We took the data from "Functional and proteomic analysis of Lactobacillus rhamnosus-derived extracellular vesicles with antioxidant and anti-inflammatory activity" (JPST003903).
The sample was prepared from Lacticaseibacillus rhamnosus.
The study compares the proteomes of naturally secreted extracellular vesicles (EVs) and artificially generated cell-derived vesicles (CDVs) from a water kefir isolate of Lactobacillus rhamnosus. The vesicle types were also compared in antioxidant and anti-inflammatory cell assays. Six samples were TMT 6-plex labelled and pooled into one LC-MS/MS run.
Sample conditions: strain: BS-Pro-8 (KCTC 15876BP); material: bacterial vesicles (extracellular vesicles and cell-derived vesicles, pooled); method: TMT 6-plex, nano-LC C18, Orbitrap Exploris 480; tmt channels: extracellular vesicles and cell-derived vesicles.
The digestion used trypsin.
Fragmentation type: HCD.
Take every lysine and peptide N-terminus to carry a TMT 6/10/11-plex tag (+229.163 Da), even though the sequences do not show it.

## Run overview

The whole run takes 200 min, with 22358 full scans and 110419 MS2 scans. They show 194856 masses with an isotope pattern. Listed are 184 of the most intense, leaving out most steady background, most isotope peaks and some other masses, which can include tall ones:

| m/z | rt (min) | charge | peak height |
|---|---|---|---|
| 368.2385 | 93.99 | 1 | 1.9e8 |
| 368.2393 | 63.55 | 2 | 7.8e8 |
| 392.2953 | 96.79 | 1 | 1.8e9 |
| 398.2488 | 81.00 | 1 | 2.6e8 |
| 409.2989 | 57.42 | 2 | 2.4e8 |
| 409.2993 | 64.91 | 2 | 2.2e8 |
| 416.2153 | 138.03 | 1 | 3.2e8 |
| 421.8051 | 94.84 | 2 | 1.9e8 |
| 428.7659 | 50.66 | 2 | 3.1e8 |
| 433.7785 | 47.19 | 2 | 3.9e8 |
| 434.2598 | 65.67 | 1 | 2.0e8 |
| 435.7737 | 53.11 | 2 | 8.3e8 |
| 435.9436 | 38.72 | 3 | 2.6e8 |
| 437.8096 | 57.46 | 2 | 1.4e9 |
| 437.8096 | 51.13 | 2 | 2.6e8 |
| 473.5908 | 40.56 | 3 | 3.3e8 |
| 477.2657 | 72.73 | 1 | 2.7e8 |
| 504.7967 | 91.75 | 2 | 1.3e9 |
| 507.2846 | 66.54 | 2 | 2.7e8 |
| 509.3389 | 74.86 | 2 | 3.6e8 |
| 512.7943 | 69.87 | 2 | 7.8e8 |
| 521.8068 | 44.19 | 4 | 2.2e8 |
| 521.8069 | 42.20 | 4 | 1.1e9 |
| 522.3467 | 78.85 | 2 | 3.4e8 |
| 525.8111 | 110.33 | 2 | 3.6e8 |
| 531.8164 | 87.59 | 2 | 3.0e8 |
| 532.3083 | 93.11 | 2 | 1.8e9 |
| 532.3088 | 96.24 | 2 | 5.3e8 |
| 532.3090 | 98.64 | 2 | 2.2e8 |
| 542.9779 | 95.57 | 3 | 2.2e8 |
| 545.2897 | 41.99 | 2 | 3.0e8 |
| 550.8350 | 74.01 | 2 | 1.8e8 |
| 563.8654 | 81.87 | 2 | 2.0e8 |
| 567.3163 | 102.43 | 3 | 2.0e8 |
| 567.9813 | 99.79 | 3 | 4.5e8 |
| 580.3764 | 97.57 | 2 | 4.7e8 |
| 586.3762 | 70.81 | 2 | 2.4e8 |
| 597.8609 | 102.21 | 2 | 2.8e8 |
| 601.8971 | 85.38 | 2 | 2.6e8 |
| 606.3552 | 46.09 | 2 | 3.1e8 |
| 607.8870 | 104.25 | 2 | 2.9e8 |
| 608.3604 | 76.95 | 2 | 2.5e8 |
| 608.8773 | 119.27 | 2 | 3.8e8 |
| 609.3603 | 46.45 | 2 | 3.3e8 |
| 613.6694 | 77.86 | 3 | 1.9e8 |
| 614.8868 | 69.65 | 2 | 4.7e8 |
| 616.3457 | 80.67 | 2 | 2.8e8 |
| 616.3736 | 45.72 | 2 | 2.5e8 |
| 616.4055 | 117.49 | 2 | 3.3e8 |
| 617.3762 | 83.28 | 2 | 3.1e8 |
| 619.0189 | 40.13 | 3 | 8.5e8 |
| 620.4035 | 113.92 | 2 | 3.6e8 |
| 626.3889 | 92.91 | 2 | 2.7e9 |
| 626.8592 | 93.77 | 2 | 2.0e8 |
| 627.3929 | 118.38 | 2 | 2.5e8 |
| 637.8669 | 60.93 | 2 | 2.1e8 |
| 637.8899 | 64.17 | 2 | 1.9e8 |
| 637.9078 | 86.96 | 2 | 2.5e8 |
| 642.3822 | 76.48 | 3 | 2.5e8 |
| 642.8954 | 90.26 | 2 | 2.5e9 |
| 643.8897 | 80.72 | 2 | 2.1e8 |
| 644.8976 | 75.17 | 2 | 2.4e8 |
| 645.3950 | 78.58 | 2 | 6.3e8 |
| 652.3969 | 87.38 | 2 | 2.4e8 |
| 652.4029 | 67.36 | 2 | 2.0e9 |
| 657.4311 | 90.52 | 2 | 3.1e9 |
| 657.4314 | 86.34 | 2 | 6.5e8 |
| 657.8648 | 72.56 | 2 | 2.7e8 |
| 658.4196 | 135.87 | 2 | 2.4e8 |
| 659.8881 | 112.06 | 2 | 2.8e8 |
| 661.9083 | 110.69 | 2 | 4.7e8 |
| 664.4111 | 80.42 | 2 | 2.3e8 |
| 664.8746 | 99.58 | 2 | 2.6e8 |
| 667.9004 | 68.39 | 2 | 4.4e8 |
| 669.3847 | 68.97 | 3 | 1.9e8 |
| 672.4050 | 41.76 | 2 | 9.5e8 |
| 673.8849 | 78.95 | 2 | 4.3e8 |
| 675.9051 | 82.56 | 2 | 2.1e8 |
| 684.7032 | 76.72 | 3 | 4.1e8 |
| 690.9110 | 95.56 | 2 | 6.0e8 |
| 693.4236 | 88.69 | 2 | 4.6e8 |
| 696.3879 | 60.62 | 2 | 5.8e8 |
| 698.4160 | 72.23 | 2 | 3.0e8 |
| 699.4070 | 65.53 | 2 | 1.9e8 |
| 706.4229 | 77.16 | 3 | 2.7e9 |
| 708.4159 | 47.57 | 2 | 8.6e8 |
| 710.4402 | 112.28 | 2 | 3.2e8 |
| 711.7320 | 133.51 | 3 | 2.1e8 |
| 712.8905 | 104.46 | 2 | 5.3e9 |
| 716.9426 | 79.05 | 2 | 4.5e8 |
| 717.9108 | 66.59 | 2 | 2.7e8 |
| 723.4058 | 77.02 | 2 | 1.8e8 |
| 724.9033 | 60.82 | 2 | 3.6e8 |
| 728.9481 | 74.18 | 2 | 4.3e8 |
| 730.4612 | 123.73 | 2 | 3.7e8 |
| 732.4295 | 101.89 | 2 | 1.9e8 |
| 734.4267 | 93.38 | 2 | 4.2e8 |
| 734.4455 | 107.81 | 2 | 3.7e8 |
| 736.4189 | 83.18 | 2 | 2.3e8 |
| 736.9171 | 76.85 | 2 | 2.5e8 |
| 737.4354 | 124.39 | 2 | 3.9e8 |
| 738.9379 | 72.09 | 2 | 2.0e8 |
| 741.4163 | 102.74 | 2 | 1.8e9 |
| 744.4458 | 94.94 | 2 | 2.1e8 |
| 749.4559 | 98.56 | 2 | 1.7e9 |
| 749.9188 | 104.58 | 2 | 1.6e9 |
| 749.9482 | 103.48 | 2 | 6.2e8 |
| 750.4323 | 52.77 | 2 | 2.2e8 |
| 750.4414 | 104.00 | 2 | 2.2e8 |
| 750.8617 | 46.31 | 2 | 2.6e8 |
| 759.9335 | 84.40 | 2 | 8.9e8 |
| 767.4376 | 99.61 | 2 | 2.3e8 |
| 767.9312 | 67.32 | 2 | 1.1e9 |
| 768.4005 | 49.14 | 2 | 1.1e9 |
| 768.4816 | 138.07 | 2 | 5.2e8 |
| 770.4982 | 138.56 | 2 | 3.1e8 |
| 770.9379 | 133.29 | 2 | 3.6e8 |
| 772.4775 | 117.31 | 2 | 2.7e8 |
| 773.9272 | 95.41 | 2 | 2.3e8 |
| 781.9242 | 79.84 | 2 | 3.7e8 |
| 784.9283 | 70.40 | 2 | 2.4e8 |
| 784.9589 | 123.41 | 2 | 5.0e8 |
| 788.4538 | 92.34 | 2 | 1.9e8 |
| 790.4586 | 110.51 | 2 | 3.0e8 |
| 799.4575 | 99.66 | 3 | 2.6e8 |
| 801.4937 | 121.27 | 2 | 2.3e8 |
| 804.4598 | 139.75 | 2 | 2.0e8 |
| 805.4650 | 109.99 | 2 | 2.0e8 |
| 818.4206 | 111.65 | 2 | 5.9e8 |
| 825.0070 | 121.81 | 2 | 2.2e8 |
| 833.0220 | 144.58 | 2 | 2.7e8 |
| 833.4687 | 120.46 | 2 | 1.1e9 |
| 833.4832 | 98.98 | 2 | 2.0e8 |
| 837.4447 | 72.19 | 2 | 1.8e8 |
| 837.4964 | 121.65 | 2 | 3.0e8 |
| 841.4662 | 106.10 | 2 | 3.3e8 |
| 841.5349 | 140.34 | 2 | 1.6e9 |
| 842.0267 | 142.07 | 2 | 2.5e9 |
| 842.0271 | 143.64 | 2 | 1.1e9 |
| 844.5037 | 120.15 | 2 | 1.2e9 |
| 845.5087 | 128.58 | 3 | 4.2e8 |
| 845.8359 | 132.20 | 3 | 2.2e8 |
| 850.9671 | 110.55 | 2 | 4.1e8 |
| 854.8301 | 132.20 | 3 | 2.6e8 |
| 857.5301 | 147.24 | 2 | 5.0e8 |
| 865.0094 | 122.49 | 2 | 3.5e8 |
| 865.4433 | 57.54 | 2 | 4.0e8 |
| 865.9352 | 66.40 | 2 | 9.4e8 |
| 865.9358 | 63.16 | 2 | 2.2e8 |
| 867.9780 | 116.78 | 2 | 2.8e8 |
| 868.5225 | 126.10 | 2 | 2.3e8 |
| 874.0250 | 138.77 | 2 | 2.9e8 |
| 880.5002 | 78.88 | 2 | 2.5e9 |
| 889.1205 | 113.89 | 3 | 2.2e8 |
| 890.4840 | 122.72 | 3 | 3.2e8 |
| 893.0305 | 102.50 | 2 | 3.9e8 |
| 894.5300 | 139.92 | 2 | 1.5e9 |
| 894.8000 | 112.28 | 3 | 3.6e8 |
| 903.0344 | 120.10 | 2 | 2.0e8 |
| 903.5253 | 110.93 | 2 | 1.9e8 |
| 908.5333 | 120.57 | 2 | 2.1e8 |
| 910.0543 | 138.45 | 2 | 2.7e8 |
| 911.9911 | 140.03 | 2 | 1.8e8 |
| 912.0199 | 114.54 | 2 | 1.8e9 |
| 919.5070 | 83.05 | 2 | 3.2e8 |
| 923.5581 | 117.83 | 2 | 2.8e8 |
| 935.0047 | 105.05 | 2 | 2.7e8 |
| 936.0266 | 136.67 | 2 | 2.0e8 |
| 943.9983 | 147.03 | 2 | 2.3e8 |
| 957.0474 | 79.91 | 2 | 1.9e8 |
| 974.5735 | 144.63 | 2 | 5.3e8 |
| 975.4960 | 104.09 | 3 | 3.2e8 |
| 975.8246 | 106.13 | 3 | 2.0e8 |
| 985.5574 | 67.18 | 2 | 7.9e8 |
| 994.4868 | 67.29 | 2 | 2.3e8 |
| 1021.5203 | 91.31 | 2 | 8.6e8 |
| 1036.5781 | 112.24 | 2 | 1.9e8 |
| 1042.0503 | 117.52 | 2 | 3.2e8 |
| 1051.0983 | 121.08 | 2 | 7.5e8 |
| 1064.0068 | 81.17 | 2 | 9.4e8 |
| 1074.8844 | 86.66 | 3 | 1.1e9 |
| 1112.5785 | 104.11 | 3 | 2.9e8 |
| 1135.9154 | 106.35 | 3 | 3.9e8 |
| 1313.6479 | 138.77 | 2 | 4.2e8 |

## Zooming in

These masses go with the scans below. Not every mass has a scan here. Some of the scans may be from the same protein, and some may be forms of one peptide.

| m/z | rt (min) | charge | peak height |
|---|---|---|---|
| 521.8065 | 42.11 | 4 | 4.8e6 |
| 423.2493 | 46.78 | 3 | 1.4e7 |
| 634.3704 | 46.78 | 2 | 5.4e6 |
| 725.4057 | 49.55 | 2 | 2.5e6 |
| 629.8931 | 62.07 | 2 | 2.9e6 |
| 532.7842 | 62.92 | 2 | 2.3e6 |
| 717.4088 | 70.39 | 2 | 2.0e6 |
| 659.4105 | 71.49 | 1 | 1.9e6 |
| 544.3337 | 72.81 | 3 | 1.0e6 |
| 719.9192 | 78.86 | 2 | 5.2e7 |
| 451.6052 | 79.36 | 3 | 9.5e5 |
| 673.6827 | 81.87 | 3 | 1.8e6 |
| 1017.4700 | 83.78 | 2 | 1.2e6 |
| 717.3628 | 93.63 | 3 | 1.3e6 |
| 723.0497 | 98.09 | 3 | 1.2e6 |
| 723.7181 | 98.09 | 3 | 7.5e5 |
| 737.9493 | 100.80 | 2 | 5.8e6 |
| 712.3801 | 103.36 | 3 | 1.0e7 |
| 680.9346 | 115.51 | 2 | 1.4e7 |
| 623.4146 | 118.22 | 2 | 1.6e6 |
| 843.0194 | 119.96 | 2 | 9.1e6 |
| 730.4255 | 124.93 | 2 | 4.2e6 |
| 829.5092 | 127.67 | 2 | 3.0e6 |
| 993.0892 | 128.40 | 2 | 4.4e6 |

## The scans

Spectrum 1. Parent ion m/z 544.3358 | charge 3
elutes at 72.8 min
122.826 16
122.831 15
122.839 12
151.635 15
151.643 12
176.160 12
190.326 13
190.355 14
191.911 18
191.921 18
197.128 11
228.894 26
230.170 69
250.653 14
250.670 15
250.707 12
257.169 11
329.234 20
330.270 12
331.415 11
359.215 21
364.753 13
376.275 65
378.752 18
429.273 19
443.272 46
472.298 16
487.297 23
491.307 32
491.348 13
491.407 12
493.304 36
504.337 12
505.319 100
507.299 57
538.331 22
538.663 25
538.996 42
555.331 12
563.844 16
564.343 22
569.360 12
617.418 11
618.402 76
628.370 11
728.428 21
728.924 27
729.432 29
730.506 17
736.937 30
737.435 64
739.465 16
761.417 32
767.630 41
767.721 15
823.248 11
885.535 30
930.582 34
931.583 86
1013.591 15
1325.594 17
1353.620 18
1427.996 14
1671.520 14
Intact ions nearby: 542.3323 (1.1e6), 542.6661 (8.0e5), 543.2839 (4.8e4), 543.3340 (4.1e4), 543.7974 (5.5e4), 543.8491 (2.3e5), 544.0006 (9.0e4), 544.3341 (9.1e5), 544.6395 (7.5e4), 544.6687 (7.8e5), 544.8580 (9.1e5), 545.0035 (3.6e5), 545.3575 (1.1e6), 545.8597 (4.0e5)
Identified fragments: 376.275 = y1 +K, 505.319 = y2 +E, 618.402 = y3 +L, 378.752 = b5(2+), 885.535 = b6 +E, 443.272 = b6(2+), 1013.591 = b7 +Q, 507.299 = b7(2+), 563.844 = b8(2+) +L, 628.370 = b9(2+) +E, 729.432 = y4-NH3, 569.360 = b3-NH3, 739.465 = b5-NH3, 555.331 = b8-NH3(2+), 538.331 = parent-H2O(3+), 538.663 = parent-NH3(3+), 230.170 = tag ion, 538.996 = parent-NH3(3+) iso1, 564.343 = b8(2+) iso1
Candidates, best first:
#1 RLSVAEQLEK, probability 99%
Source protein: ATP-dependent protease ATPase subunit HslU (CYJ91_02205, A0AAP8LWT6)

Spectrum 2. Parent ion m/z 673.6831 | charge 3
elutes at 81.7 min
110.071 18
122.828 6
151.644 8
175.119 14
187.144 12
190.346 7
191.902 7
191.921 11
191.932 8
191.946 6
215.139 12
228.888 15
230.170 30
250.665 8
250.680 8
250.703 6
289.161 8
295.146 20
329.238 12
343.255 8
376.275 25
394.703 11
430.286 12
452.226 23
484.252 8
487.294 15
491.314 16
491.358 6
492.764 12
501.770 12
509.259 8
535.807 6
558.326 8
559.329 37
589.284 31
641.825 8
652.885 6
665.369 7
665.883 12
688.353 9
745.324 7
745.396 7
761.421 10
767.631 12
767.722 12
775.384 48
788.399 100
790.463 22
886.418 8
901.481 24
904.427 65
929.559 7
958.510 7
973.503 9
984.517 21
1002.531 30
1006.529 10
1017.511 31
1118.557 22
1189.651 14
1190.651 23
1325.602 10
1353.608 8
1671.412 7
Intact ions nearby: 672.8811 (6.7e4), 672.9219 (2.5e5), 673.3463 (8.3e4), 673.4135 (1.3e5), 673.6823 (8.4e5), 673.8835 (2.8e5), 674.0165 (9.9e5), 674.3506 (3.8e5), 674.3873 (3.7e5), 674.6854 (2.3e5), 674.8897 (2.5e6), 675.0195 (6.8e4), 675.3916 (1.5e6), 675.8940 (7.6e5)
Identified fragments: 175.119 = y1 +R, 289.161 = y2 +N, 452.226 = y3 +Y, 589.284 = y4 +H, 295.146 = y4(2+), 688.353 = y5 +V, 775.384 = y6 +S, 904.427 = y7 +E, 1017.511 = y8 +I, 509.259 = y8(2+), 1118.557 = y9 +T, 329.238 = b1 +V, 430.286 = b2 +T, 559.329 = b3 +E, 788.399 = b5 +ND, 901.481 = b6 +L, 1002.531 = b7 +T, 886.418 = y7-H2O, 984.517 = b7-H2O, 187.144 = internal LT-CO, 215.139 = internal LT, 110.071 = immonium H, 230.170 = tag ion
Candidates, best first:
#1 VTENDLTIESVHYNR, probability 99%
Source protein: Universal stress protein (E6L36_03980, A0AB74IAM1)

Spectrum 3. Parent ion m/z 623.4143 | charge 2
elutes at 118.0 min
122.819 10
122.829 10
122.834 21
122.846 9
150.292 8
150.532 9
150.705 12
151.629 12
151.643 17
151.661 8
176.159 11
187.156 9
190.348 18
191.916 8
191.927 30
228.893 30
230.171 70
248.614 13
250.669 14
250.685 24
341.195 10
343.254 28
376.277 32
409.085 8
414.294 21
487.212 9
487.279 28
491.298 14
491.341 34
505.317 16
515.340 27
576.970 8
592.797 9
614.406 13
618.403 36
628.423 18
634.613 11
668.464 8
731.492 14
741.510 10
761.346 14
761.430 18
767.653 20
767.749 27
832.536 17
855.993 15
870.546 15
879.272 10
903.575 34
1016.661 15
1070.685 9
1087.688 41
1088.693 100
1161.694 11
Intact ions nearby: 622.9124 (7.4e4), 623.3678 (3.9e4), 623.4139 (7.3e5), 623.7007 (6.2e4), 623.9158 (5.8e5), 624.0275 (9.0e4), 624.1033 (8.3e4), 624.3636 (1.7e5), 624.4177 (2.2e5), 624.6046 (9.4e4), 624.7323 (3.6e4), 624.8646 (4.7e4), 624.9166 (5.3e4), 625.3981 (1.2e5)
Identified fragments: 376.277 = y1 +K, 505.317 = y2 +E, 618.403 = y3 +L, 731.492 = y4 +I, 832.536 = y5 +T, 903.575 = y6 +A, 343.254 = b1 +L, 414.294 = b2 +A, 515.340 = b3 +T, 628.423 = b4 +I, 741.510 = b5 +L, 870.546 = b6 +E, 614.406 = parent-H2O(2+), 230.171 = tag ion
Candidates, best first:
#1 LATILEK, probability 99%
Source protein: ATP-dependent protease ATPase subunit HslU (CYJ91_02205, A0AAP8LWT6)

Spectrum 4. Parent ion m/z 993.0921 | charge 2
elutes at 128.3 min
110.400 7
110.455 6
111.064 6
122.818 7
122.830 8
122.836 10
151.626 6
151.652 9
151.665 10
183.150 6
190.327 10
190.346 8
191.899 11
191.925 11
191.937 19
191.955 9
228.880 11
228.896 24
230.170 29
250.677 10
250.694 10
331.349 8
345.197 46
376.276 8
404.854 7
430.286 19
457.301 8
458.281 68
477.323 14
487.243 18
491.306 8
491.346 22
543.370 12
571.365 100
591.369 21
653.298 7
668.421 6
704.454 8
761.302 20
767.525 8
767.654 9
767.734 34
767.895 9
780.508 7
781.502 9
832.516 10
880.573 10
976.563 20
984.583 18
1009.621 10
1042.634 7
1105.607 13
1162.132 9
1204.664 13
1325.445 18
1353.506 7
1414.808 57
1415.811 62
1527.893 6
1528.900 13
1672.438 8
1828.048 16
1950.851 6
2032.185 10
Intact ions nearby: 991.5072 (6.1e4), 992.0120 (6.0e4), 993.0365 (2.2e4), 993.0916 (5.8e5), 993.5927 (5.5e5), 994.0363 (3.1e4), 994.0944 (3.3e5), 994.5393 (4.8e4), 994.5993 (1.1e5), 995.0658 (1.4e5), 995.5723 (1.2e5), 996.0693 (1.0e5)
Identified fragments: 376.276 = y1 +K, 477.323 = y2 +T, 591.369 = y3 +N, 704.454 = y4 +I, 832.516 = y5 +Q, 976.563 = y7 +GS, 1105.607 = y8 +E, 1204.664 = y9 +V, 1414.808 = y11 +PI, 1527.893 = y12 +L, 345.197 = b1 +D, 458.281 = b2 +I, 571.365 = b3 +L, 668.421 = b4 +P, 781.502 = b5 +I, 880.573 = b6 +V, 1009.621 = b7 +E, 430.286 = a2, 543.370 = a3, 984.583 = parent-NH3(2+), 230.170 = tag ion, 1415.811 = y11 iso1
Candidates, best first:
#1 DILPIVEGSQINTK, probability 99%
Source protein: ATP-dependent protease ATPase subunit HslU (CYJ91_02205, A0AAP8LWT6)

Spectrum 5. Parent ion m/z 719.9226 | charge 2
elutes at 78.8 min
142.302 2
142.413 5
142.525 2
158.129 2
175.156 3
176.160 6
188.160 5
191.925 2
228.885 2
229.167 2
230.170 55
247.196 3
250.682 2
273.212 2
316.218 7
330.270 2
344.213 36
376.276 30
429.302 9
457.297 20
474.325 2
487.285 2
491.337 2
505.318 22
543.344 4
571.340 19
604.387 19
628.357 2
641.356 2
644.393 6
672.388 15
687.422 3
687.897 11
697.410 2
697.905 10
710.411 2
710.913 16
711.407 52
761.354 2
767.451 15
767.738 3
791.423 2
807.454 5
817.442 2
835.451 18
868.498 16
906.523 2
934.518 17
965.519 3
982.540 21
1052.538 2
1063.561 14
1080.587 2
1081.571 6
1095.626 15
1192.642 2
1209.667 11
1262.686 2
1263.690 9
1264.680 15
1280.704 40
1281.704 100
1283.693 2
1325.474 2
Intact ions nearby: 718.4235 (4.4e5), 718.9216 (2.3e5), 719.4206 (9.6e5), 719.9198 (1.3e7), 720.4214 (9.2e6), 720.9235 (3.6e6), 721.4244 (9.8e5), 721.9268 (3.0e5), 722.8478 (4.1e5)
Identified fragments: 376.276 = y1 +K, 505.318 = y2 +E, 604.387 = y3 +V, 767.451 = y4 +Y, 868.498 = y5 +T, 982.540 = y6 +N, 1095.626 = y7 +L, 344.213 = b1 +N, 457.297 = b2 +L, 571.340 = b3 +N, 672.388 = b4 +T, 835.451 = b5 +Y, 934.518 = b6 +V, 1063.561 = b7 +E, 965.519 = y6-NH3, 817.442 = b5-H2O, 316.218 = a1, 429.302 = a2, 543.344 = a3, 644.393 = a4, 807.454 = a5, 906.523 = a6, 710.913 = parent-H2O(2+), 711.407 = parent-NH3(2+), 230.170 = tag ion
Candidates, best first:
#1 NLNTYVEK, probability 99%
Source protein: Universal stress protein (E6L36_03980, A0AB74IAM1)

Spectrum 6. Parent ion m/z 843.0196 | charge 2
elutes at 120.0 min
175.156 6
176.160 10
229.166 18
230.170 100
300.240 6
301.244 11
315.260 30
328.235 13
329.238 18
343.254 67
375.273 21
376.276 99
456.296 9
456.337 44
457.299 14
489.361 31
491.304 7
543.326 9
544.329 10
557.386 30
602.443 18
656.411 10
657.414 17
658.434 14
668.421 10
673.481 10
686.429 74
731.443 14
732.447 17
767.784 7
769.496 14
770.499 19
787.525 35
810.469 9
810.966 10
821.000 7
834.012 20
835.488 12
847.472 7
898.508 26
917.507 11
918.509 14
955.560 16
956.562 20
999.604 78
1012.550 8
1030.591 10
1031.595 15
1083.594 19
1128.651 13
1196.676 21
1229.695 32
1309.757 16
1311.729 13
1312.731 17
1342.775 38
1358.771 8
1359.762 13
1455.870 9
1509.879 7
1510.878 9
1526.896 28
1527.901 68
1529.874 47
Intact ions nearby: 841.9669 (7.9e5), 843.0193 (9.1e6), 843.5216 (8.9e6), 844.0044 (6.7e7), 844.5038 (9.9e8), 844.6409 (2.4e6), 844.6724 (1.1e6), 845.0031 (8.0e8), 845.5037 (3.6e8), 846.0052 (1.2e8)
Identified fragments: 376.276 = y1 +K, 489.361 = y2 +I, 602.443 = y3 +L, 673.481 = y4 +A, 787.525 = y5 +N, 999.604 = y7 +PD, 1128.651 = y8 +E, 1229.695 = y9 +T, 1342.775 = y10 +L, 343.254 = b1 +I, 456.337 = b2 +L, 557.386 = b3 +T, 686.429 = b4 +E, 898.508 = b6 +PD, 1012.550 = b7 +N, 1083.594 = b8 +A, 1196.676 = b9 +L, 1309.757 = b10 +I, 770.499 = y5-NH3, 491.304 = y7-H2O(2+), 668.421 = b4-H2O, 315.260 = a1, 658.434 = a4, 834.012 = parent-H2O(2+), 230.170 = tag ion
Candidates, best first:
#1 ILTEPDNALIK, probability 99%
Source protein: ATP-dependent protease ATPase subunit HslU (CYJ91_02205, A0AAP8LWT6)

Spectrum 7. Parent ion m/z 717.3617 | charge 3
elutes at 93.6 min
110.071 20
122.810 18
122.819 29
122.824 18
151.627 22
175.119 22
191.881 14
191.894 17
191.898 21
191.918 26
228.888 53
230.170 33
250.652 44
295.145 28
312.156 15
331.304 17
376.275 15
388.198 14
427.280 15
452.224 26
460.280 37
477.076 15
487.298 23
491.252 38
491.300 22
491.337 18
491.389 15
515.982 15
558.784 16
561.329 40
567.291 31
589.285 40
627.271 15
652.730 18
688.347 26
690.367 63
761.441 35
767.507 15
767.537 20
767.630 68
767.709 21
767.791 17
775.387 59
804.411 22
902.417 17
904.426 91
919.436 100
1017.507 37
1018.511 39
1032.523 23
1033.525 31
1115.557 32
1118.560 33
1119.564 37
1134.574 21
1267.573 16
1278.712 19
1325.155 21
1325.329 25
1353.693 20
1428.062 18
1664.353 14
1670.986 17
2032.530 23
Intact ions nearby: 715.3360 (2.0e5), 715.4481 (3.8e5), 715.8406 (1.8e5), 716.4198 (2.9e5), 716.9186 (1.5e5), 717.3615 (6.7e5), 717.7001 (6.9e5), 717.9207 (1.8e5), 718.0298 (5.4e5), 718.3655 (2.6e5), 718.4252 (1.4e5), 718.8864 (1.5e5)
Against scan 2, the neutral mass is about 131.04 Da heavier. The peaks in common include scan 2's y3, y4, y4(2+), y5, y6, y7, y8 and y9. Moved by the same mass: that scan's b1 to 460.280 (b2 here), b2 to 561.329 (b3 here), b3 to 690.367 (b4 here), b5 to 919.436 (b6 here), b6 to 1032.523 (b7 here).
Identified fragments: 175.119 = y1 +R, 452.224 = y3 +YN, 589.285 = y4 +H, 295.145 = y4(2+), 688.347 = y5 +V, 775.387 = y6 +S, 388.198 = y6(2+), 904.426 = y7 +E, 1017.507 = y8 +I, 1118.560 = y9 +T, 460.280 = b2 +MV, 561.329 = b3 +T, 690.367 = b4 +E, 804.411 = b5 +N, 919.436 = b6 +D, 1032.523 = b7 +L, 902.417 = b6-NH3, 1115.557 = b8-H2O, 110.071 = immonium H, 230.170 = tag ion, 1018.511 = y8 iso1, 1119.564 = y9 iso1
Candidates, best first:
#1 MVTENDLTIESVHYNR, probability 99%
Source protein: Universal stress protein (E6L36_03980, A0AB74IAM1)

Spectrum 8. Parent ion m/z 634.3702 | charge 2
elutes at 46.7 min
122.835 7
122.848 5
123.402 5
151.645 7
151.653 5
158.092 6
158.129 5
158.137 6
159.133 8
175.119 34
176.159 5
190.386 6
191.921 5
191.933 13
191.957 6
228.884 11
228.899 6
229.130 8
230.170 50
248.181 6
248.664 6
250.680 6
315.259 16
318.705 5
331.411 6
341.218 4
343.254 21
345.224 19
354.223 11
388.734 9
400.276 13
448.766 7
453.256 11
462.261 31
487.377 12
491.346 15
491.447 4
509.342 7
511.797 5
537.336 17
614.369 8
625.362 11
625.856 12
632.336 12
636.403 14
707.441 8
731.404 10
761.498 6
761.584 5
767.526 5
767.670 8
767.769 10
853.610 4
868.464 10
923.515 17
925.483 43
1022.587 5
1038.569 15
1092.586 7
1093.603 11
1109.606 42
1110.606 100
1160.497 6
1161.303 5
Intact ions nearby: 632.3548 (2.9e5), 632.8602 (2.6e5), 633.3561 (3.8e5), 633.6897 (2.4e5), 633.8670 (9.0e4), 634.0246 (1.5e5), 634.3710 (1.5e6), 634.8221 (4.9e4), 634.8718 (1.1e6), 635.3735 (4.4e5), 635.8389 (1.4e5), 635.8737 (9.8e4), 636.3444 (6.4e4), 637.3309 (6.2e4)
Identified fragments: 175.119 = y1 +R, 345.224 = y3 +VA, 632.336 = y6 +ASE, 731.404 = y7 +V, 868.464 = y8 +H, 925.483 = y9 +G, 343.254 = b1 +L, 400.276 = b2 +G, 537.336 = b3 +H, 636.403 = b4 +V, 707.441 = b5 +A, 354.223 = b5(2+), 923.515 = b7 +SE, 462.261 = b7(2+), 1022.587 = b8 +V, 511.797 = b8(2+), 158.092 = y1-NH3, 229.130 = y2-NH3, 388.734 = b6-H2O(2+), 453.256 = b7-H2O(2+), 315.259 = a1, 509.342 = a3, 625.362 = parent-H2O(2+), 625.856 = parent-NH3(2+), 230.170 = tag ion
Candidates, best first:
#1 LGHVASEVAR, probability 99%
Source protein: Universal stress protein (E6L36_03980, A0AB74IAM1)

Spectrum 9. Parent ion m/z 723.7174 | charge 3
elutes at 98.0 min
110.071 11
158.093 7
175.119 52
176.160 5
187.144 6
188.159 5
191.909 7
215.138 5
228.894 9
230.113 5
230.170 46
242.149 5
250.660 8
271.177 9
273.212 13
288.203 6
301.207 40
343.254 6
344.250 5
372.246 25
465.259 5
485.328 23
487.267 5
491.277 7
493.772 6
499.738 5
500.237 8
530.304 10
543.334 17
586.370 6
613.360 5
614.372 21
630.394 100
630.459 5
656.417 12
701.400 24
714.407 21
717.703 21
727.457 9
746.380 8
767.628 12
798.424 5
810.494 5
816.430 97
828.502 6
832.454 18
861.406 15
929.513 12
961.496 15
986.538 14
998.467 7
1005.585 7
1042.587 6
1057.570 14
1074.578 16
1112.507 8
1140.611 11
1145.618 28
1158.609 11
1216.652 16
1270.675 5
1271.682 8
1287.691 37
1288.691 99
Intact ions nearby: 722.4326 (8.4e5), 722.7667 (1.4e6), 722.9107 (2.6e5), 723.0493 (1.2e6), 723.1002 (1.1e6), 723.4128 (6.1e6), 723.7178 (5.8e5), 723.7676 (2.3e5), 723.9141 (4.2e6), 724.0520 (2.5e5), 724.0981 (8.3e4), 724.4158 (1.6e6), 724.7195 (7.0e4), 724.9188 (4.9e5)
Identified fragments: 175.119 = y1 +R, 530.304 = y5, 746.380 = y7 +TD, 861.406 = y8 +D, 998.467 = y9 +H, 499.738 = y9(2+), 1112.507 = y10 +N, 343.254 = b1 +I, 543.334 = b3 +AE, 656.417 = b4 +I, 727.457 = b5 +A, 828.502 = b6 +T, 961.496 = b16(2+), 158.093 = y1-NH3, 810.494 = b6-H2O, 110.071 = immonium H, 230.170 = tag ion, 500.237 = y9(2+) iso1
Candidates, best first:
#1 IAEIATQVNHDTDNIGAR selected as M+2, probability 99%
Source protein: ATP-dependent protease ATPase subunit HslU (CYJ91_02205, A0AAP8LWT6)

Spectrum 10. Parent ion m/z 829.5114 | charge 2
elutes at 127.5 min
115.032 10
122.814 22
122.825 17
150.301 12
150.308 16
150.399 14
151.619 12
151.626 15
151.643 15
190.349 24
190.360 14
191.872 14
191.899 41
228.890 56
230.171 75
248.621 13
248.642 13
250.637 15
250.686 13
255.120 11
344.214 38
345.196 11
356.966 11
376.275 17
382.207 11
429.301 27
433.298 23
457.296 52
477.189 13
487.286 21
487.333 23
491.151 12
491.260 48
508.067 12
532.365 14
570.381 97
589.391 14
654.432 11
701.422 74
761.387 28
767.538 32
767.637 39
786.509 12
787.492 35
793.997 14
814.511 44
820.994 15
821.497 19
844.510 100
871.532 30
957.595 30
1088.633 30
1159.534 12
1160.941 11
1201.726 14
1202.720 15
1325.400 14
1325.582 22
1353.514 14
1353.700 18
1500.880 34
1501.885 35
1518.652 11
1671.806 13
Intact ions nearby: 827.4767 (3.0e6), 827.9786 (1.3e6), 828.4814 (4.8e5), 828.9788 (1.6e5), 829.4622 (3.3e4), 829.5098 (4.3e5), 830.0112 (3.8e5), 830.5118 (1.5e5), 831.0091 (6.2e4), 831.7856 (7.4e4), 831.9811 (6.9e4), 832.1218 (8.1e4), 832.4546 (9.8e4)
Identified fragments: 376.275 = y1 +K, 433.298 = y2 +G, 532.365 = y3 +V, 589.391 = y4 +G, 787.492 = y6 +PT, 844.510 = y7 +G, 957.595 = y8 +I, 1088.633 = y9 +M, 1201.726 = y10 +L, 344.214 = b1 +N, 457.296 = b2 +L, 570.381 = b3 +L, 701.422 = b4 +M, 814.511 = b5 +I, 871.532 = b6 +G, 429.301 = a2, 786.509 = a5, 820.994 = parent-NH3(2+), 230.171 = tag ion, 821.497 = parent-NH3(2+) iso1, 1202.720 = y10 iso1
Candidates, best first:
#1 NLLMIGPTGVGK, probability 99%
Source protein: ATP-dependent protease ATPase subunit HslU (CYJ91_02205, A0AAP8LWT6)

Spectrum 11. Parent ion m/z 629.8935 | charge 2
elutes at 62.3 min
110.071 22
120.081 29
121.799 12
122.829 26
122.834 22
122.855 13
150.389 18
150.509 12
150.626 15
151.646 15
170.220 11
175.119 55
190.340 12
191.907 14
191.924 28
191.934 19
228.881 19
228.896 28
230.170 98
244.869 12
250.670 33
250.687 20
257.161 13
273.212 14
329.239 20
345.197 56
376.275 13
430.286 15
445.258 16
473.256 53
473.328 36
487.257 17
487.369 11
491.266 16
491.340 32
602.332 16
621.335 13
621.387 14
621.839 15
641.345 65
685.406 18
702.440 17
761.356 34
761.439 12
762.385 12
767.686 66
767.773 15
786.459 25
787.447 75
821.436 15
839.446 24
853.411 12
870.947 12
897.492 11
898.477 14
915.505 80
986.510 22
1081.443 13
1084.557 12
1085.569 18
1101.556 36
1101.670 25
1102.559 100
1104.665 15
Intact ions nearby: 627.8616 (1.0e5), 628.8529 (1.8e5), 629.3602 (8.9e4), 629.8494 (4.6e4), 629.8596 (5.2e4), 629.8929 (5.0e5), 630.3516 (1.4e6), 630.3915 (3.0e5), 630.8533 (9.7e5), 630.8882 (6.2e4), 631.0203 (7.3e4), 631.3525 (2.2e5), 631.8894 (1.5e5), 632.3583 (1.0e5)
Identified fragments: 376.275 = y1 +K, 473.328 = y2 +P, 702.440 = y4 +QT, 329.239 = b1 +V, 685.406 = b4 +EVQ, 786.459 = b5 +T, 430.286 = a2, 621.387 = parent-NH3(2+), 230.170 = tag ion
Candidates, best first:
#1 VEVQTPK, probability 90%
Source protein: ATP-dependent protease ATPase subunit HslU (CYJ91_02205, A0AAP8LWT6)

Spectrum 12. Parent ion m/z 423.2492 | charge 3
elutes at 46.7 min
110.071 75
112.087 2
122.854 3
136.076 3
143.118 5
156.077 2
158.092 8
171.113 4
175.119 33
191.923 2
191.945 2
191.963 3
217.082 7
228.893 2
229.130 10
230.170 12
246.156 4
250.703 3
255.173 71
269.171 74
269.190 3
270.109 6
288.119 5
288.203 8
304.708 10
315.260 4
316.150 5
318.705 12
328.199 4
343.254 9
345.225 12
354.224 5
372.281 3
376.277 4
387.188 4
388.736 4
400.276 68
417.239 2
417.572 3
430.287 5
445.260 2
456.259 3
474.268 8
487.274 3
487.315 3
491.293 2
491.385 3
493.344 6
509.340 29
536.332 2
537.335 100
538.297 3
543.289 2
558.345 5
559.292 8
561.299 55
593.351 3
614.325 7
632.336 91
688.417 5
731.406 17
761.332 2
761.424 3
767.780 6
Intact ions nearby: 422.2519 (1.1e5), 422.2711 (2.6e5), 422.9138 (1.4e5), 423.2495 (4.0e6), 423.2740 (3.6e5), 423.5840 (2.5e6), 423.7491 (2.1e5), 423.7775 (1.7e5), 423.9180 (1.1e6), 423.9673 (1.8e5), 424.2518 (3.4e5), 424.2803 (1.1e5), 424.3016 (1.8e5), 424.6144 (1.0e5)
Same neutral mass as scan 8, in a different charge state and at about the same time. Recurring here: scan 8's b1, b2, b3, b5(2+), y1, y3, y6 and y7.
Identified fragments: 175.119 = y1 +R, 246.156 = y2 +A, 345.225 = y3 +V, 474.268 = y4 +E, 561.299 = y5 +S, 632.336 = y6 +A, 731.406 = y7 +V, 343.254 = b1 +L, 400.276 = b2 +G, 537.335 = b3 +H, 269.171 = b3(2+), 318.705 = b4(2+) +V, 354.224 = b5(2+) +A, 158.092 = y1-NH3, 229.130 = y2-NH3, 328.199 = y3-NH3, 456.259 = y4-H2O, 543.289 = y5-H2O, 614.325 = y6-H2O, 388.736 = b6-H2O(2+), 315.260 = a1, 372.281 = a2, 509.340 = a3, 417.572 = parent-NH3(3+), 143.118 = internal VA-CO, 171.113 = internal VA, 217.082 = internal SE, 270.109 = internal ASE-H2O, 288.119 = internal ASE, 316.150 = internal SEV, 387.188 = internal VASE, 110.071 = immonium H, 112.087 = immonium R-NH3, 230.170 = tag ion
Candidates, best first:
#1 LGHVASEVAR, probability 99%
Source protein: Universal stress protein (E6L36_03980, A0AB74IAM1)

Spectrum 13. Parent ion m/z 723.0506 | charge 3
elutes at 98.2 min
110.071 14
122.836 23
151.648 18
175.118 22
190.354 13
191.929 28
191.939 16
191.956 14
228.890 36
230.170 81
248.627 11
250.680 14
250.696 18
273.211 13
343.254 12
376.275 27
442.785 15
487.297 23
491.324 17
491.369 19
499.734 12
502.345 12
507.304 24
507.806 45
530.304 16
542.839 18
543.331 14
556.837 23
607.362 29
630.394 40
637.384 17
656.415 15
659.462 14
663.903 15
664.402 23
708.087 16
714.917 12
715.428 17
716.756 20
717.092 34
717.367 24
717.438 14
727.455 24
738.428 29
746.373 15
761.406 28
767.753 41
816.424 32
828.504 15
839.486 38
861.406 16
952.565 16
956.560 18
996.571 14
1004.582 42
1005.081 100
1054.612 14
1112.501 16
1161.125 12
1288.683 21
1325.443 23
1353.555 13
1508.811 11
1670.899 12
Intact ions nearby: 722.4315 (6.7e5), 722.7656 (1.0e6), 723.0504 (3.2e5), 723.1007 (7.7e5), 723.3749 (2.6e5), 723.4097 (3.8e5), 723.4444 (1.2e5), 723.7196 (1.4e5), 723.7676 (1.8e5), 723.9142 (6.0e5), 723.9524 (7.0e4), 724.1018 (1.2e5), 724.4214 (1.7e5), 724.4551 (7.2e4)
Identified fragments: 175.118 = y1 +R, 530.304 = y5, 746.373 = y7 +TD, 861.406 = y8 +D, 499.734 = y9(2+) +H, 1112.501 = y10 +N, 343.254 = b1 +I, 543.331 = b3 +AE, 656.415 = b4 +I, 727.455 = b5 +A, 828.504 = b6 +T, 956.560 = b7 +Q, 717.367 = parent-NH3(3+), 110.071 = immonium H, 230.170 = tag ion
Candidates, best first:
#1 IAEIATQVNHDTDNIGAR, probability 99%
Source protein: ATP-dependent protease ATPase subunit HslU (CYJ91_02205, A0AAP8LWT6)

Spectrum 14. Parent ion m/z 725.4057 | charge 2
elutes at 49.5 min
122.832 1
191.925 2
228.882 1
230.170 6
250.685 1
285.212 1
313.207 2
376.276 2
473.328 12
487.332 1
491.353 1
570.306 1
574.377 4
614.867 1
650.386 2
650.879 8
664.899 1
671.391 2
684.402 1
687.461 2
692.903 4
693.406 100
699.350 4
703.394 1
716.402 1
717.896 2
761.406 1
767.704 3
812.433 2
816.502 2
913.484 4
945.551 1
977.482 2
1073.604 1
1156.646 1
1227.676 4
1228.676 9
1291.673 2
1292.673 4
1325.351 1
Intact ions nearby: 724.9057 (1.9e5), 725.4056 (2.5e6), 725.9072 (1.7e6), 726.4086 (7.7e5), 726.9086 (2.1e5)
Identified fragments: 376.276 = y1 +K, 473.328 = y2 +P, 574.377 = y3 +T, 687.461 = y4 +I, 816.502 = y5 +E, 945.551 = y6 +E, 1073.604 = y7 +Q, 977.482 = b6, 570.306 = b3-CH4SO, 699.350 = b4-CH4SO, 812.433 = b5-CH4SO, 913.484 = b6-CH4SO, 693.406 = parent-CH4SO(2+), 716.402 = parent-H2O(2+), 230.170 = tag ion
Candidates, best first:
#1 M[+15.9949]QEEITPK, probability 90%
Source protein: ATP-dependent protease ATPase subunit HslU (CYJ91_02205, A0AAP8LWT6)

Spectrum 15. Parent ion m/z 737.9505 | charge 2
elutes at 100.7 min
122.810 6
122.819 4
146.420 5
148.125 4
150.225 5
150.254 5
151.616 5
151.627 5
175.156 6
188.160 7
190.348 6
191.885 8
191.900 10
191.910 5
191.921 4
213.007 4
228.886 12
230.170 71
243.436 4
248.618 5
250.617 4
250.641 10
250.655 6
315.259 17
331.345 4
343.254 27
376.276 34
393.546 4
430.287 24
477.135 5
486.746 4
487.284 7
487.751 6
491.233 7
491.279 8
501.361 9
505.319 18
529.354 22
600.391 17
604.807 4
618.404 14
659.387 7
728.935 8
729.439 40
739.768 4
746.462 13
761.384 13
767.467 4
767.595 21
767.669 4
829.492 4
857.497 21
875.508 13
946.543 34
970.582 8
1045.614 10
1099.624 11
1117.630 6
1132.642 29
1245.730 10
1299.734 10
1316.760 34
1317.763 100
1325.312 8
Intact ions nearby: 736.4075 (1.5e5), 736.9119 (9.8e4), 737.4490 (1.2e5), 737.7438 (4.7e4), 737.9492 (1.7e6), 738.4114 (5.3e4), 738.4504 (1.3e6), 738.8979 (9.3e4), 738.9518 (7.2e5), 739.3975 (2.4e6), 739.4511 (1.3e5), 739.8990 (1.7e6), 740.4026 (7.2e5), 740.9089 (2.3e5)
Compared with scan 1, this peptide measures about 156.10 Da lighter. The peaks in common include scan 1's y1, y2 and y3. Moved by the same mass: that scan's b6 to 729.439 (b5 here), b7 to 857.497 (b6 here).
Identified fragments: 376.276 = y1 +K, 505.319 = y2 +E, 618.404 = y3 +L, 746.462 = y4 +Q, 875.508 = y5 +E, 946.543 = y6 +A, 1045.614 = y7 +V, 1132.642 = y8 +S, 343.254 = b1 +L, 430.287 = b2 +S, 529.354 = b3 +V, 600.391 = b4 +A, 729.439 = b5 +E, 857.497 = b6 +Q, 970.582 = b7 +L, 1099.624 = b8 +E, 315.259 = a1, 501.361 = a3, 728.935 = parent-H2O(2+), 230.170 = tag ion
Candidates, best first:
#1 LSVAEQLEK, probability 99%
Source protein: ATP-dependent protease ATPase subunit HslU (CYJ91_02205, A0AAP8LWT6)

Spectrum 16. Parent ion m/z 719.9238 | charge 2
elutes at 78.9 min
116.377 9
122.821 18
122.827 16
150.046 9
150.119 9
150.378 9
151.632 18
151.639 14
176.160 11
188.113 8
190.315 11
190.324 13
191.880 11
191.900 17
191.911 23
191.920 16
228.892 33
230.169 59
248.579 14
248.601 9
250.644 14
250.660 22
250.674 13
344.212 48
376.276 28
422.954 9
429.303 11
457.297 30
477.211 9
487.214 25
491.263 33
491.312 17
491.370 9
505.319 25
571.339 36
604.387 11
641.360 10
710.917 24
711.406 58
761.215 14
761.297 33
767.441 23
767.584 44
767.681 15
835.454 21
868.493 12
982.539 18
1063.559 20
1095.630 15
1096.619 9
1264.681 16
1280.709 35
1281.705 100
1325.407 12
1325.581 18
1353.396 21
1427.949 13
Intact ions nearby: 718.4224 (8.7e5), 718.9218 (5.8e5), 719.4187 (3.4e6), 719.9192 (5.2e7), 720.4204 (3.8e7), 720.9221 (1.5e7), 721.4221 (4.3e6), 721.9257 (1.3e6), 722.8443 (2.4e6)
The same precursor as scan 5 and at about the same time. Recurring here: that scan's b5, b7, y1, y2, y3, y5, y6 and y7.
Identified fragments: 376.276 = y1 +K, 505.319 = y2 +E, 604.387 = y3 +V, 868.493 = y5 +TY, 982.539 = y6 +N, 1095.630 = y7 +L, 344.212 = b1 +N, 457.297 = b2 +L, 571.339 = b3 +N, 835.454 = b5 +TY, 1063.559 = b7 +VE, 429.303 = a2, 710.917 = parent-H2O(2+), 711.406 = parent-NH3(2+), 230.169 = tag ion
Candidates, best first:
#1 NLNTYVEK, probability 99%
Source protein: Universal stress protein (E6L36_03980, A0AB74IAM1)

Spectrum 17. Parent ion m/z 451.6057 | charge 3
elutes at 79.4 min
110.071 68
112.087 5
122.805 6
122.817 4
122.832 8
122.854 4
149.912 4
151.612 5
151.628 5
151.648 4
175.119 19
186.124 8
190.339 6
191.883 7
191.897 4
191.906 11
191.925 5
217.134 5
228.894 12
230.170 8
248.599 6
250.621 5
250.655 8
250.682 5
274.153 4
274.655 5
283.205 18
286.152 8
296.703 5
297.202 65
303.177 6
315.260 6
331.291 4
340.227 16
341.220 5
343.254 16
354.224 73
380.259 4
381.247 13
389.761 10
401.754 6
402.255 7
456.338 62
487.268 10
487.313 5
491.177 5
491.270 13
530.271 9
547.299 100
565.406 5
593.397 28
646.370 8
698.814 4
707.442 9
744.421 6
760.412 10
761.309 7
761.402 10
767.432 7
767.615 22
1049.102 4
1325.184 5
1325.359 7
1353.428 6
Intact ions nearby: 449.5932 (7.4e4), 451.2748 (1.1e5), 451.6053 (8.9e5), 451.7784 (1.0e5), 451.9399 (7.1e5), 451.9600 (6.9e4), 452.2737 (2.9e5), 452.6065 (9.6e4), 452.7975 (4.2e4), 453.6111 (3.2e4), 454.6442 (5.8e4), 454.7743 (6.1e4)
Identified fragments: 175.119 = y1 +R, 303.177 = y2 +Q, 547.299 = y4 +PF, 274.153 = y4(2+), 646.370 = y5 +V, 760.412 = y6 +N, 343.254 = b1 +L, 456.338 = b2 +L, 593.397 = b3 +H, 297.202 = b3(2+), 707.442 = b4 +N, 354.224 = b4(2+), 286.152 = y2-NH3, 530.271 = y4-NH3, 315.260 = a1, 565.406 = a3, 110.071 = immonium H, 112.087 = immonium R-NH3, 230.170 = tag ion
Candidates, best first:
#1 LLHNVPFQR, probability 99%
Source protein: MFS transporter (BWR10_11590, A0AAC9LXG0)

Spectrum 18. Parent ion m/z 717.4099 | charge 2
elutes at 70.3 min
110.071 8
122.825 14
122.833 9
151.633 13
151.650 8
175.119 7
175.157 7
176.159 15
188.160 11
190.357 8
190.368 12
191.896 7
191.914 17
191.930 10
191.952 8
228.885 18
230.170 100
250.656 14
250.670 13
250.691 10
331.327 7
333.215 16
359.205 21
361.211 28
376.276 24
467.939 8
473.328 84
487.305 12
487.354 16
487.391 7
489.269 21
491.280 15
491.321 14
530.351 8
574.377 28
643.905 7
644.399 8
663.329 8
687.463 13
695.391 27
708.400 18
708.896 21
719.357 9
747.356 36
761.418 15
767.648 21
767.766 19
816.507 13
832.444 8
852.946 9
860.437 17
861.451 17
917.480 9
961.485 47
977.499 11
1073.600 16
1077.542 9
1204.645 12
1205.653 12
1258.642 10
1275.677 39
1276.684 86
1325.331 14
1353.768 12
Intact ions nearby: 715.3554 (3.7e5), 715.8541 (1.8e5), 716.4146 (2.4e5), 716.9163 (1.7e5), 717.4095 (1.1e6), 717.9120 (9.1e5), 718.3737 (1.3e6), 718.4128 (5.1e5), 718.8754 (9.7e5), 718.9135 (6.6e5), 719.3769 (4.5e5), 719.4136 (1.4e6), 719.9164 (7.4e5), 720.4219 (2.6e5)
Relative to scan 14, the neutral mass is about 15.99 Da lighter. Recurring here: that scan's y1, y2, y3, y4, y5 and y7. Moved by the same mass: that scan's b6 to 961.485.
Identified fragments: 376.276 = y1 +K, 473.328 = y2 +P, 574.377 = y3 +T, 687.463 = y4 +I, 816.507 = y5 +E, 1073.600 = y7 +QE, 361.211 = b1 +M, 489.269 = b2 +Q, 747.356 = b4 +EE, 860.437 = b5 +I, 961.485 = b6 +T, 333.215 = a1, 719.357 = a4, 832.444 = a5, 708.400 = parent-H2O(2+), 708.896 = parent-NH3(2+), 230.170 = tag ion
Candidates, best first:
#1 MQEEITPK, probability 99%
Source protein: ATP-dependent protease ATPase subunit HslU (CYJ91_02205, A0AAP8LWT6)

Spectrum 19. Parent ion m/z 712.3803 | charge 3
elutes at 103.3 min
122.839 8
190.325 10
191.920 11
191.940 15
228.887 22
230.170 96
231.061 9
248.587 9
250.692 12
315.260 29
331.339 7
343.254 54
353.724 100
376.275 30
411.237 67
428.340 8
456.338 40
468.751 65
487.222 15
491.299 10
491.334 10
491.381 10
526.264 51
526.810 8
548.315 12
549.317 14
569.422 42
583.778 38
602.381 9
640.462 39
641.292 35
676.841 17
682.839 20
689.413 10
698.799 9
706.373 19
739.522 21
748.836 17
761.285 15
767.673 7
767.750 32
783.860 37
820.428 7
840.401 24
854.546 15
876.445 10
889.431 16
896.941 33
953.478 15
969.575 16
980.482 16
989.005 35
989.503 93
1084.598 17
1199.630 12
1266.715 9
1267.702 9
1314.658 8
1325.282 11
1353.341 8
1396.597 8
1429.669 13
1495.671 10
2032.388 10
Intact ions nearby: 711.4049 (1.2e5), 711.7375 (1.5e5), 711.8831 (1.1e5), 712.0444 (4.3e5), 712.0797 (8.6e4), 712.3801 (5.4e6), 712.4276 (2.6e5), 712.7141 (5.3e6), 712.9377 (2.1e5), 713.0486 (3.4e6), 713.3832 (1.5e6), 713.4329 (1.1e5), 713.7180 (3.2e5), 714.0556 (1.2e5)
Identified fragments: 376.275 = y1 +K, 353.724 = y4(2+) +SSR, 411.237 = y5(2+) +D, 468.751 = y6(2+) +D, 526.264 = y7(2+) +D, 583.778 = y8(2+) +D, 641.292 = y9(2+) +D, 1396.597 = y10 +D, 698.799 = y10(2+), 1495.671 = y11 +V, 783.860 = y12(2+) +A, 840.401 = y13(2+) +L, 896.941 = y14(2+) +L, 343.254 = b1 +L, 456.338 = b2 +L, 569.422 = b3 +L, 640.462 = b4 +A, 739.522 = b5 +V, 854.546 = b6 +D, 969.575 = b7 +D, 1084.598 = b8 +D, 1199.630 = b9 +D, 1314.658 = b10 +D, 602.381 = y3-NH3, 689.413 = y4-NH3, 315.260 = a1, 428.340 = a2, 706.373 = parent-H2O(3+), 231.061 = internal DD, 230.170 = tag ion
Candidates, best first:
#1 LLLAVDDDDDDSSRK, probability 99%
Source protein: Universal stress protein (E6L36_03980, A0AB74IAM1)

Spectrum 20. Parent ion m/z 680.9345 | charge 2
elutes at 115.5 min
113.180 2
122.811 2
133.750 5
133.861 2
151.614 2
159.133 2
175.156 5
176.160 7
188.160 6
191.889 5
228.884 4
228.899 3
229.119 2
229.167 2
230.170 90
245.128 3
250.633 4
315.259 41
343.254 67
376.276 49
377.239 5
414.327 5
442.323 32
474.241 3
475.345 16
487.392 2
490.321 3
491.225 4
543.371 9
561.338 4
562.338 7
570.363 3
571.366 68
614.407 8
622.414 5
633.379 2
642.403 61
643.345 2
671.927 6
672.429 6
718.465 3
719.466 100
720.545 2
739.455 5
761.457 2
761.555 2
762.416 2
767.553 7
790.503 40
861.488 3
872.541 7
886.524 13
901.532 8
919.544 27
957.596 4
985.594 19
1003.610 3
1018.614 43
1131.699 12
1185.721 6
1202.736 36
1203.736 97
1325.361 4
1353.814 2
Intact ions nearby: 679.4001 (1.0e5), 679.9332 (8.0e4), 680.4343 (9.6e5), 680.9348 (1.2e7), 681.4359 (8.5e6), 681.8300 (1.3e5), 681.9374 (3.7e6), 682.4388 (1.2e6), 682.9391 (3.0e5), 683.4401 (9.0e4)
Identified fragments: 376.276 = y1 +K, 475.345 = y2 +V, 622.414 = y3 +F, 719.466 = y4 +P, 790.503 = y5 +A, 919.544 = y6 +E, 1018.614 = y7 +V, 343.254 = b1 +I, 442.323 = b2 +V, 571.366 = b3 +E, 642.403 = b4 +A, 739.455 = b5 +P, 886.524 = b6 +F, 985.594 = b7 +V, 901.532 = y6-H2O, 315.259 = a1, 414.327 = a2, 543.371 = a3, 614.407 = a4, 957.596 = a7, 671.927 = parent-H2O(2+), 229.119 = internal VE, 245.128 = internal PF, 230.170 = tag ion, 672.429 = parent-H2O(2+) iso1
Candidates, best first:
#1 IVEAPFVK, probability 99%
Source protein: ATP-dependent protease ATPase subunit HslU (CYJ91_02205, A0AAP8LWT6)

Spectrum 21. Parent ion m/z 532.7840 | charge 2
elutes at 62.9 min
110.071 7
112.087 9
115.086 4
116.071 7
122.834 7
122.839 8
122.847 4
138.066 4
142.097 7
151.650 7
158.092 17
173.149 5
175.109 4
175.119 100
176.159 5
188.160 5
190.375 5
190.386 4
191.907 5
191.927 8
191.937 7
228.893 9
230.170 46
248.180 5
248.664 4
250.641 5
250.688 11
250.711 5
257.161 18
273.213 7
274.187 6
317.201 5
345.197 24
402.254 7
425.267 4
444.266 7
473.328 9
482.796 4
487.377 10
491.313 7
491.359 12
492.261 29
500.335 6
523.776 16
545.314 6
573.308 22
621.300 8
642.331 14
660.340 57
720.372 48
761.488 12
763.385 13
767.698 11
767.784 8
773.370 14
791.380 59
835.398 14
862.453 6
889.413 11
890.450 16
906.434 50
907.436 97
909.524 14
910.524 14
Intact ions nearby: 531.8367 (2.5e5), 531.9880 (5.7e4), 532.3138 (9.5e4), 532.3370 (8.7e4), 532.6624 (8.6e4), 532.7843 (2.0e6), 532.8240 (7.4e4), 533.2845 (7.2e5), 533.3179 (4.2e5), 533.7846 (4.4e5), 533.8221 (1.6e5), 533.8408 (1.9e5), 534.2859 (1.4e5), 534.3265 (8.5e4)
Identified fragments: 175.119 = y1 +R, 274.187 = y2 +V, 492.261 = y4 +SM, 621.300 = y5 +E, 720.372 = y6 +V, 345.197 = b1 +D, 444.266 = b2 +V, 573.308 = b3 +E, 660.340 = b4 +S, 791.380 = b5 +M, 890.450 = b6 +V, 158.092 = y1-NH3, 257.161 = y2-NH3, 642.331 = b4-H2O, 773.370 = b5-H2O, 317.201 = a1, 545.314 = a3, 763.385 = a5, 862.453 = a6, 523.776 = parent-H2O(2+), 112.087 = immonium R-NH3, 230.170 = tag ion
Candidates, best first:
#1 DVESMVR, probability 99%
Source protein: ATP-dependent protease ATPase subunit HslU (CYJ91_02205, A0AAP8LWT6)

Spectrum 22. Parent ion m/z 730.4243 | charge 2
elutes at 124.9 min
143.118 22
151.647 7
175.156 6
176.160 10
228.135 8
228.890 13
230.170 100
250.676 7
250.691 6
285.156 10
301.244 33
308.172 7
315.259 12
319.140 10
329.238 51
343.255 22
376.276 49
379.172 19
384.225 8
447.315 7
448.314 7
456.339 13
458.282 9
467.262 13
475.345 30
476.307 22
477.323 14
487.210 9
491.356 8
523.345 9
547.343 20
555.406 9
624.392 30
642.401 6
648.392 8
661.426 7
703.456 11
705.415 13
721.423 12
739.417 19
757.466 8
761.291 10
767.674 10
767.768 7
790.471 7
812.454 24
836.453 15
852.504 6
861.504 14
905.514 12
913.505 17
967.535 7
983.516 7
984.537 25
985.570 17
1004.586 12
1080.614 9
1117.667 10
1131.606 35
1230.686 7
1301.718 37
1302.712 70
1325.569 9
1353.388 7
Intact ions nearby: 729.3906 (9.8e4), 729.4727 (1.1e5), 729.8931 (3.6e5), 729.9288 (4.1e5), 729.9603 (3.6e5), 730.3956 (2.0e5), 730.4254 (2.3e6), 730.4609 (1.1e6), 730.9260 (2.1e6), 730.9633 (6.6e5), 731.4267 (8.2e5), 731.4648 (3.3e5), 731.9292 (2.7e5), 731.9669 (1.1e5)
Identified fragments: 376.276 = y1 +K, 477.323 = y2 +T, 624.392 = y3 +F, 812.454 = y5 +GM, 913.505 = y6 +T, 984.537 = y7 +A, 1131.606 = y8 +F, 329.238 = b1 +V, 476.307 = b2 +F, 547.343 = b3 +A, 648.392 = b4 +T, 705.415 = b5 +G, 836.453 = b6 +M, 983.516 = b7 +F, 301.244 = a1, 448.314 = a2, 721.423 = parent-H2O(2+), 230.170 = tag ion
Candidates, best first:
#1 VFATGMFTK, probability 99%
Source protein: MFS transporter (BWR10_11590, A0AAC9LXG0)

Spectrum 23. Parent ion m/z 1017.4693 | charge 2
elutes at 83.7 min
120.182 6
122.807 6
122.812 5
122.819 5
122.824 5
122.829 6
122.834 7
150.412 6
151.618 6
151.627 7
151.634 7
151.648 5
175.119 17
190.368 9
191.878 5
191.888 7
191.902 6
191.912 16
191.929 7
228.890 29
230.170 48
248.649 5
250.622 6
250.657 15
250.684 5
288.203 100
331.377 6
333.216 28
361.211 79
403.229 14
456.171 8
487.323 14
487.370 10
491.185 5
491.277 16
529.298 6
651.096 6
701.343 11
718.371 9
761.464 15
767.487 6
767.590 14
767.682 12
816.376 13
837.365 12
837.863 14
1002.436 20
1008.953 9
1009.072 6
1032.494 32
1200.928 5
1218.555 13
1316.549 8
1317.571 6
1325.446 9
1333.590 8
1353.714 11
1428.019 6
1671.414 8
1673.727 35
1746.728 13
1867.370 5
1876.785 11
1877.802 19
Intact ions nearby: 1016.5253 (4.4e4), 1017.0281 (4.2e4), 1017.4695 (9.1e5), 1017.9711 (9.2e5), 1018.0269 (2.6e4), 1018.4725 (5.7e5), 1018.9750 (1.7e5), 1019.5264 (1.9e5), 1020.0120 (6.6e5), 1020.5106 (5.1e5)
Identified fragments: 175.119 = y1 +R, 288.203 = y2 +I, 403.229 = y3 +D, 718.371 = y6 +VTD, 1032.494 = y10, 1218.555 = y12 +AD, 1333.590 = y13 +D, 1673.727 = y17, 837.365 = y17(2+), 361.211 = b1 +M, 529.298 = b3 +PA, 701.343 = b5 +GD, 816.376 = b6 +D, 1002.436 = b8 +AD, 1316.549 = b12, 1746.728 = b16, 333.216 = a1, 1008.953 = parent-NH3(2+), 456.171 = internal PAGDD, 230.170 = tag ion, 837.863 = y17(2+) iso1
Candidates, best first:
#1 MPAGDDADAGGEVTDDIR, probability 99%
Source protein: ATP-dependent protease ATPase subunit HslU (CYJ91_02205, A0AAP8LWT6)

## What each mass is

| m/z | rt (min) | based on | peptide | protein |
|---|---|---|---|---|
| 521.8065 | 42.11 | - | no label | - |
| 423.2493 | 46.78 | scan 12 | LGHVASEVAR | Universal stress protein (A0AB74IAM1) |
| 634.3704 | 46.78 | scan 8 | LGHVASEVAR | Universal stress protein (A0AB74IAM1) |
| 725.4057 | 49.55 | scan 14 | M[+15.9949]QEEITPK | ATP-dependent protease ATPase subunit HslU (A0AAP8LWT6) |
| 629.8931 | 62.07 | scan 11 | VEVQTPK | ATP-dependent protease ATPase subunit HslU (A0AAP8LWT6) |
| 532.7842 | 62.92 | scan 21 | DVESMVR | ATP-dependent protease ATPase subunit HslU (A0AAP8LWT6) |
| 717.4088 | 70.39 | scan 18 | MQEEITPK | ATP-dependent protease ATPase subunit HslU (A0AAP8LWT6) |
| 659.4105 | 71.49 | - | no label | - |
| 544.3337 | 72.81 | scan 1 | RLSVAEQLEK | ATP-dependent protease ATPase subunit HslU (A0AAP8LWT6) |
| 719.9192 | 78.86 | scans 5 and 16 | NLNTYVEK | Universal stress protein (A0AB74IAM1) |
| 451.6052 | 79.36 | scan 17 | LLHNVPFQR | MFS transporter (A0AAC9LXG0) |
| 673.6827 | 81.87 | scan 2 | VTENDLTIESVHYNR | Universal stress protein (A0AB74IAM1) |
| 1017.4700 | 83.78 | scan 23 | MPAGDDADAGGEVTDDIR | ATP-dependent protease ATPase subunit HslU (A0AAP8LWT6) |
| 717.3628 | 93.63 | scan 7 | MVTENDLTIESVHYNR | Universal stress protein (A0AB74IAM1) |
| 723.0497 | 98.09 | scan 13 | IAEIATQVNHDTDNIGAR | ATP-dependent protease ATPase subunit HslU (A0AAP8LWT6) |
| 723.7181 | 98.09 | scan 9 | IAEIATQVNHDTDNIGAR selected as M+2 | ATP-dependent protease ATPase subunit HslU (A0AAP8LWT6) |
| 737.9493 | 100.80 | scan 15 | LSVAEQLEK | ATP-dependent protease ATPase subunit HslU (A0AAP8LWT6) |
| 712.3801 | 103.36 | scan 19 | LLLAVDDDDDDSSRK | Universal stress protein (A0AB74IAM1) |
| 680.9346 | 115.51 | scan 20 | IVEAPFVK | ATP-dependent protease ATPase subunit HslU (A0AAP8LWT6) |
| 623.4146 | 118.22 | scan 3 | LATILEK | ATP-dependent protease ATPase subunit HslU (A0AAP8LWT6) |
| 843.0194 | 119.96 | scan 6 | ILTEPDNALIK | ATP-dependent protease ATPase subunit HslU (A0AAP8LWT6) |
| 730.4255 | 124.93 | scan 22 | VFATGMFTK | MFS transporter (A0AAC9LXG0) |
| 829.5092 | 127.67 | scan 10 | NLLMIGPTGVGK | ATP-dependent protease ATPase subunit HslU (A0AAP8LWT6) |
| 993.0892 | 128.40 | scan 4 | DILPIVEGSQINTK | ATP-dependent protease ATPase subunit HslU (A0AAP8LWT6) |

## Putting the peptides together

- Scans 1, 3, 4, 6, 9, 10, 11, 13, 14, 15, 18, 20, 21 and 23: 12 peptides of ATP-dependent protease ATPase subunit HslU (CYJ91_02205, A0AAP8LWT6). These scans cover residues 2-8, 45-64, 74-81, 96-102, 164-181, 184-193, 306-319, 369-379, 402-419 and 421-427 of its 469 residues.
- Scans 2, 5, 7, 8, 12, 16 and 19: 5 peptides of Universal stress protein (E6L36_03980, A0AB74IAM1). These scans cover residues 1-31, 79-86 and 134-143 of its 153 residues.
- Scans 17 and 22: 2 peptides of MFS transporter (BWR10_11590, A0AAC9LXG0). These scans cover residues 69-77 and 257-265 of its 456 residues.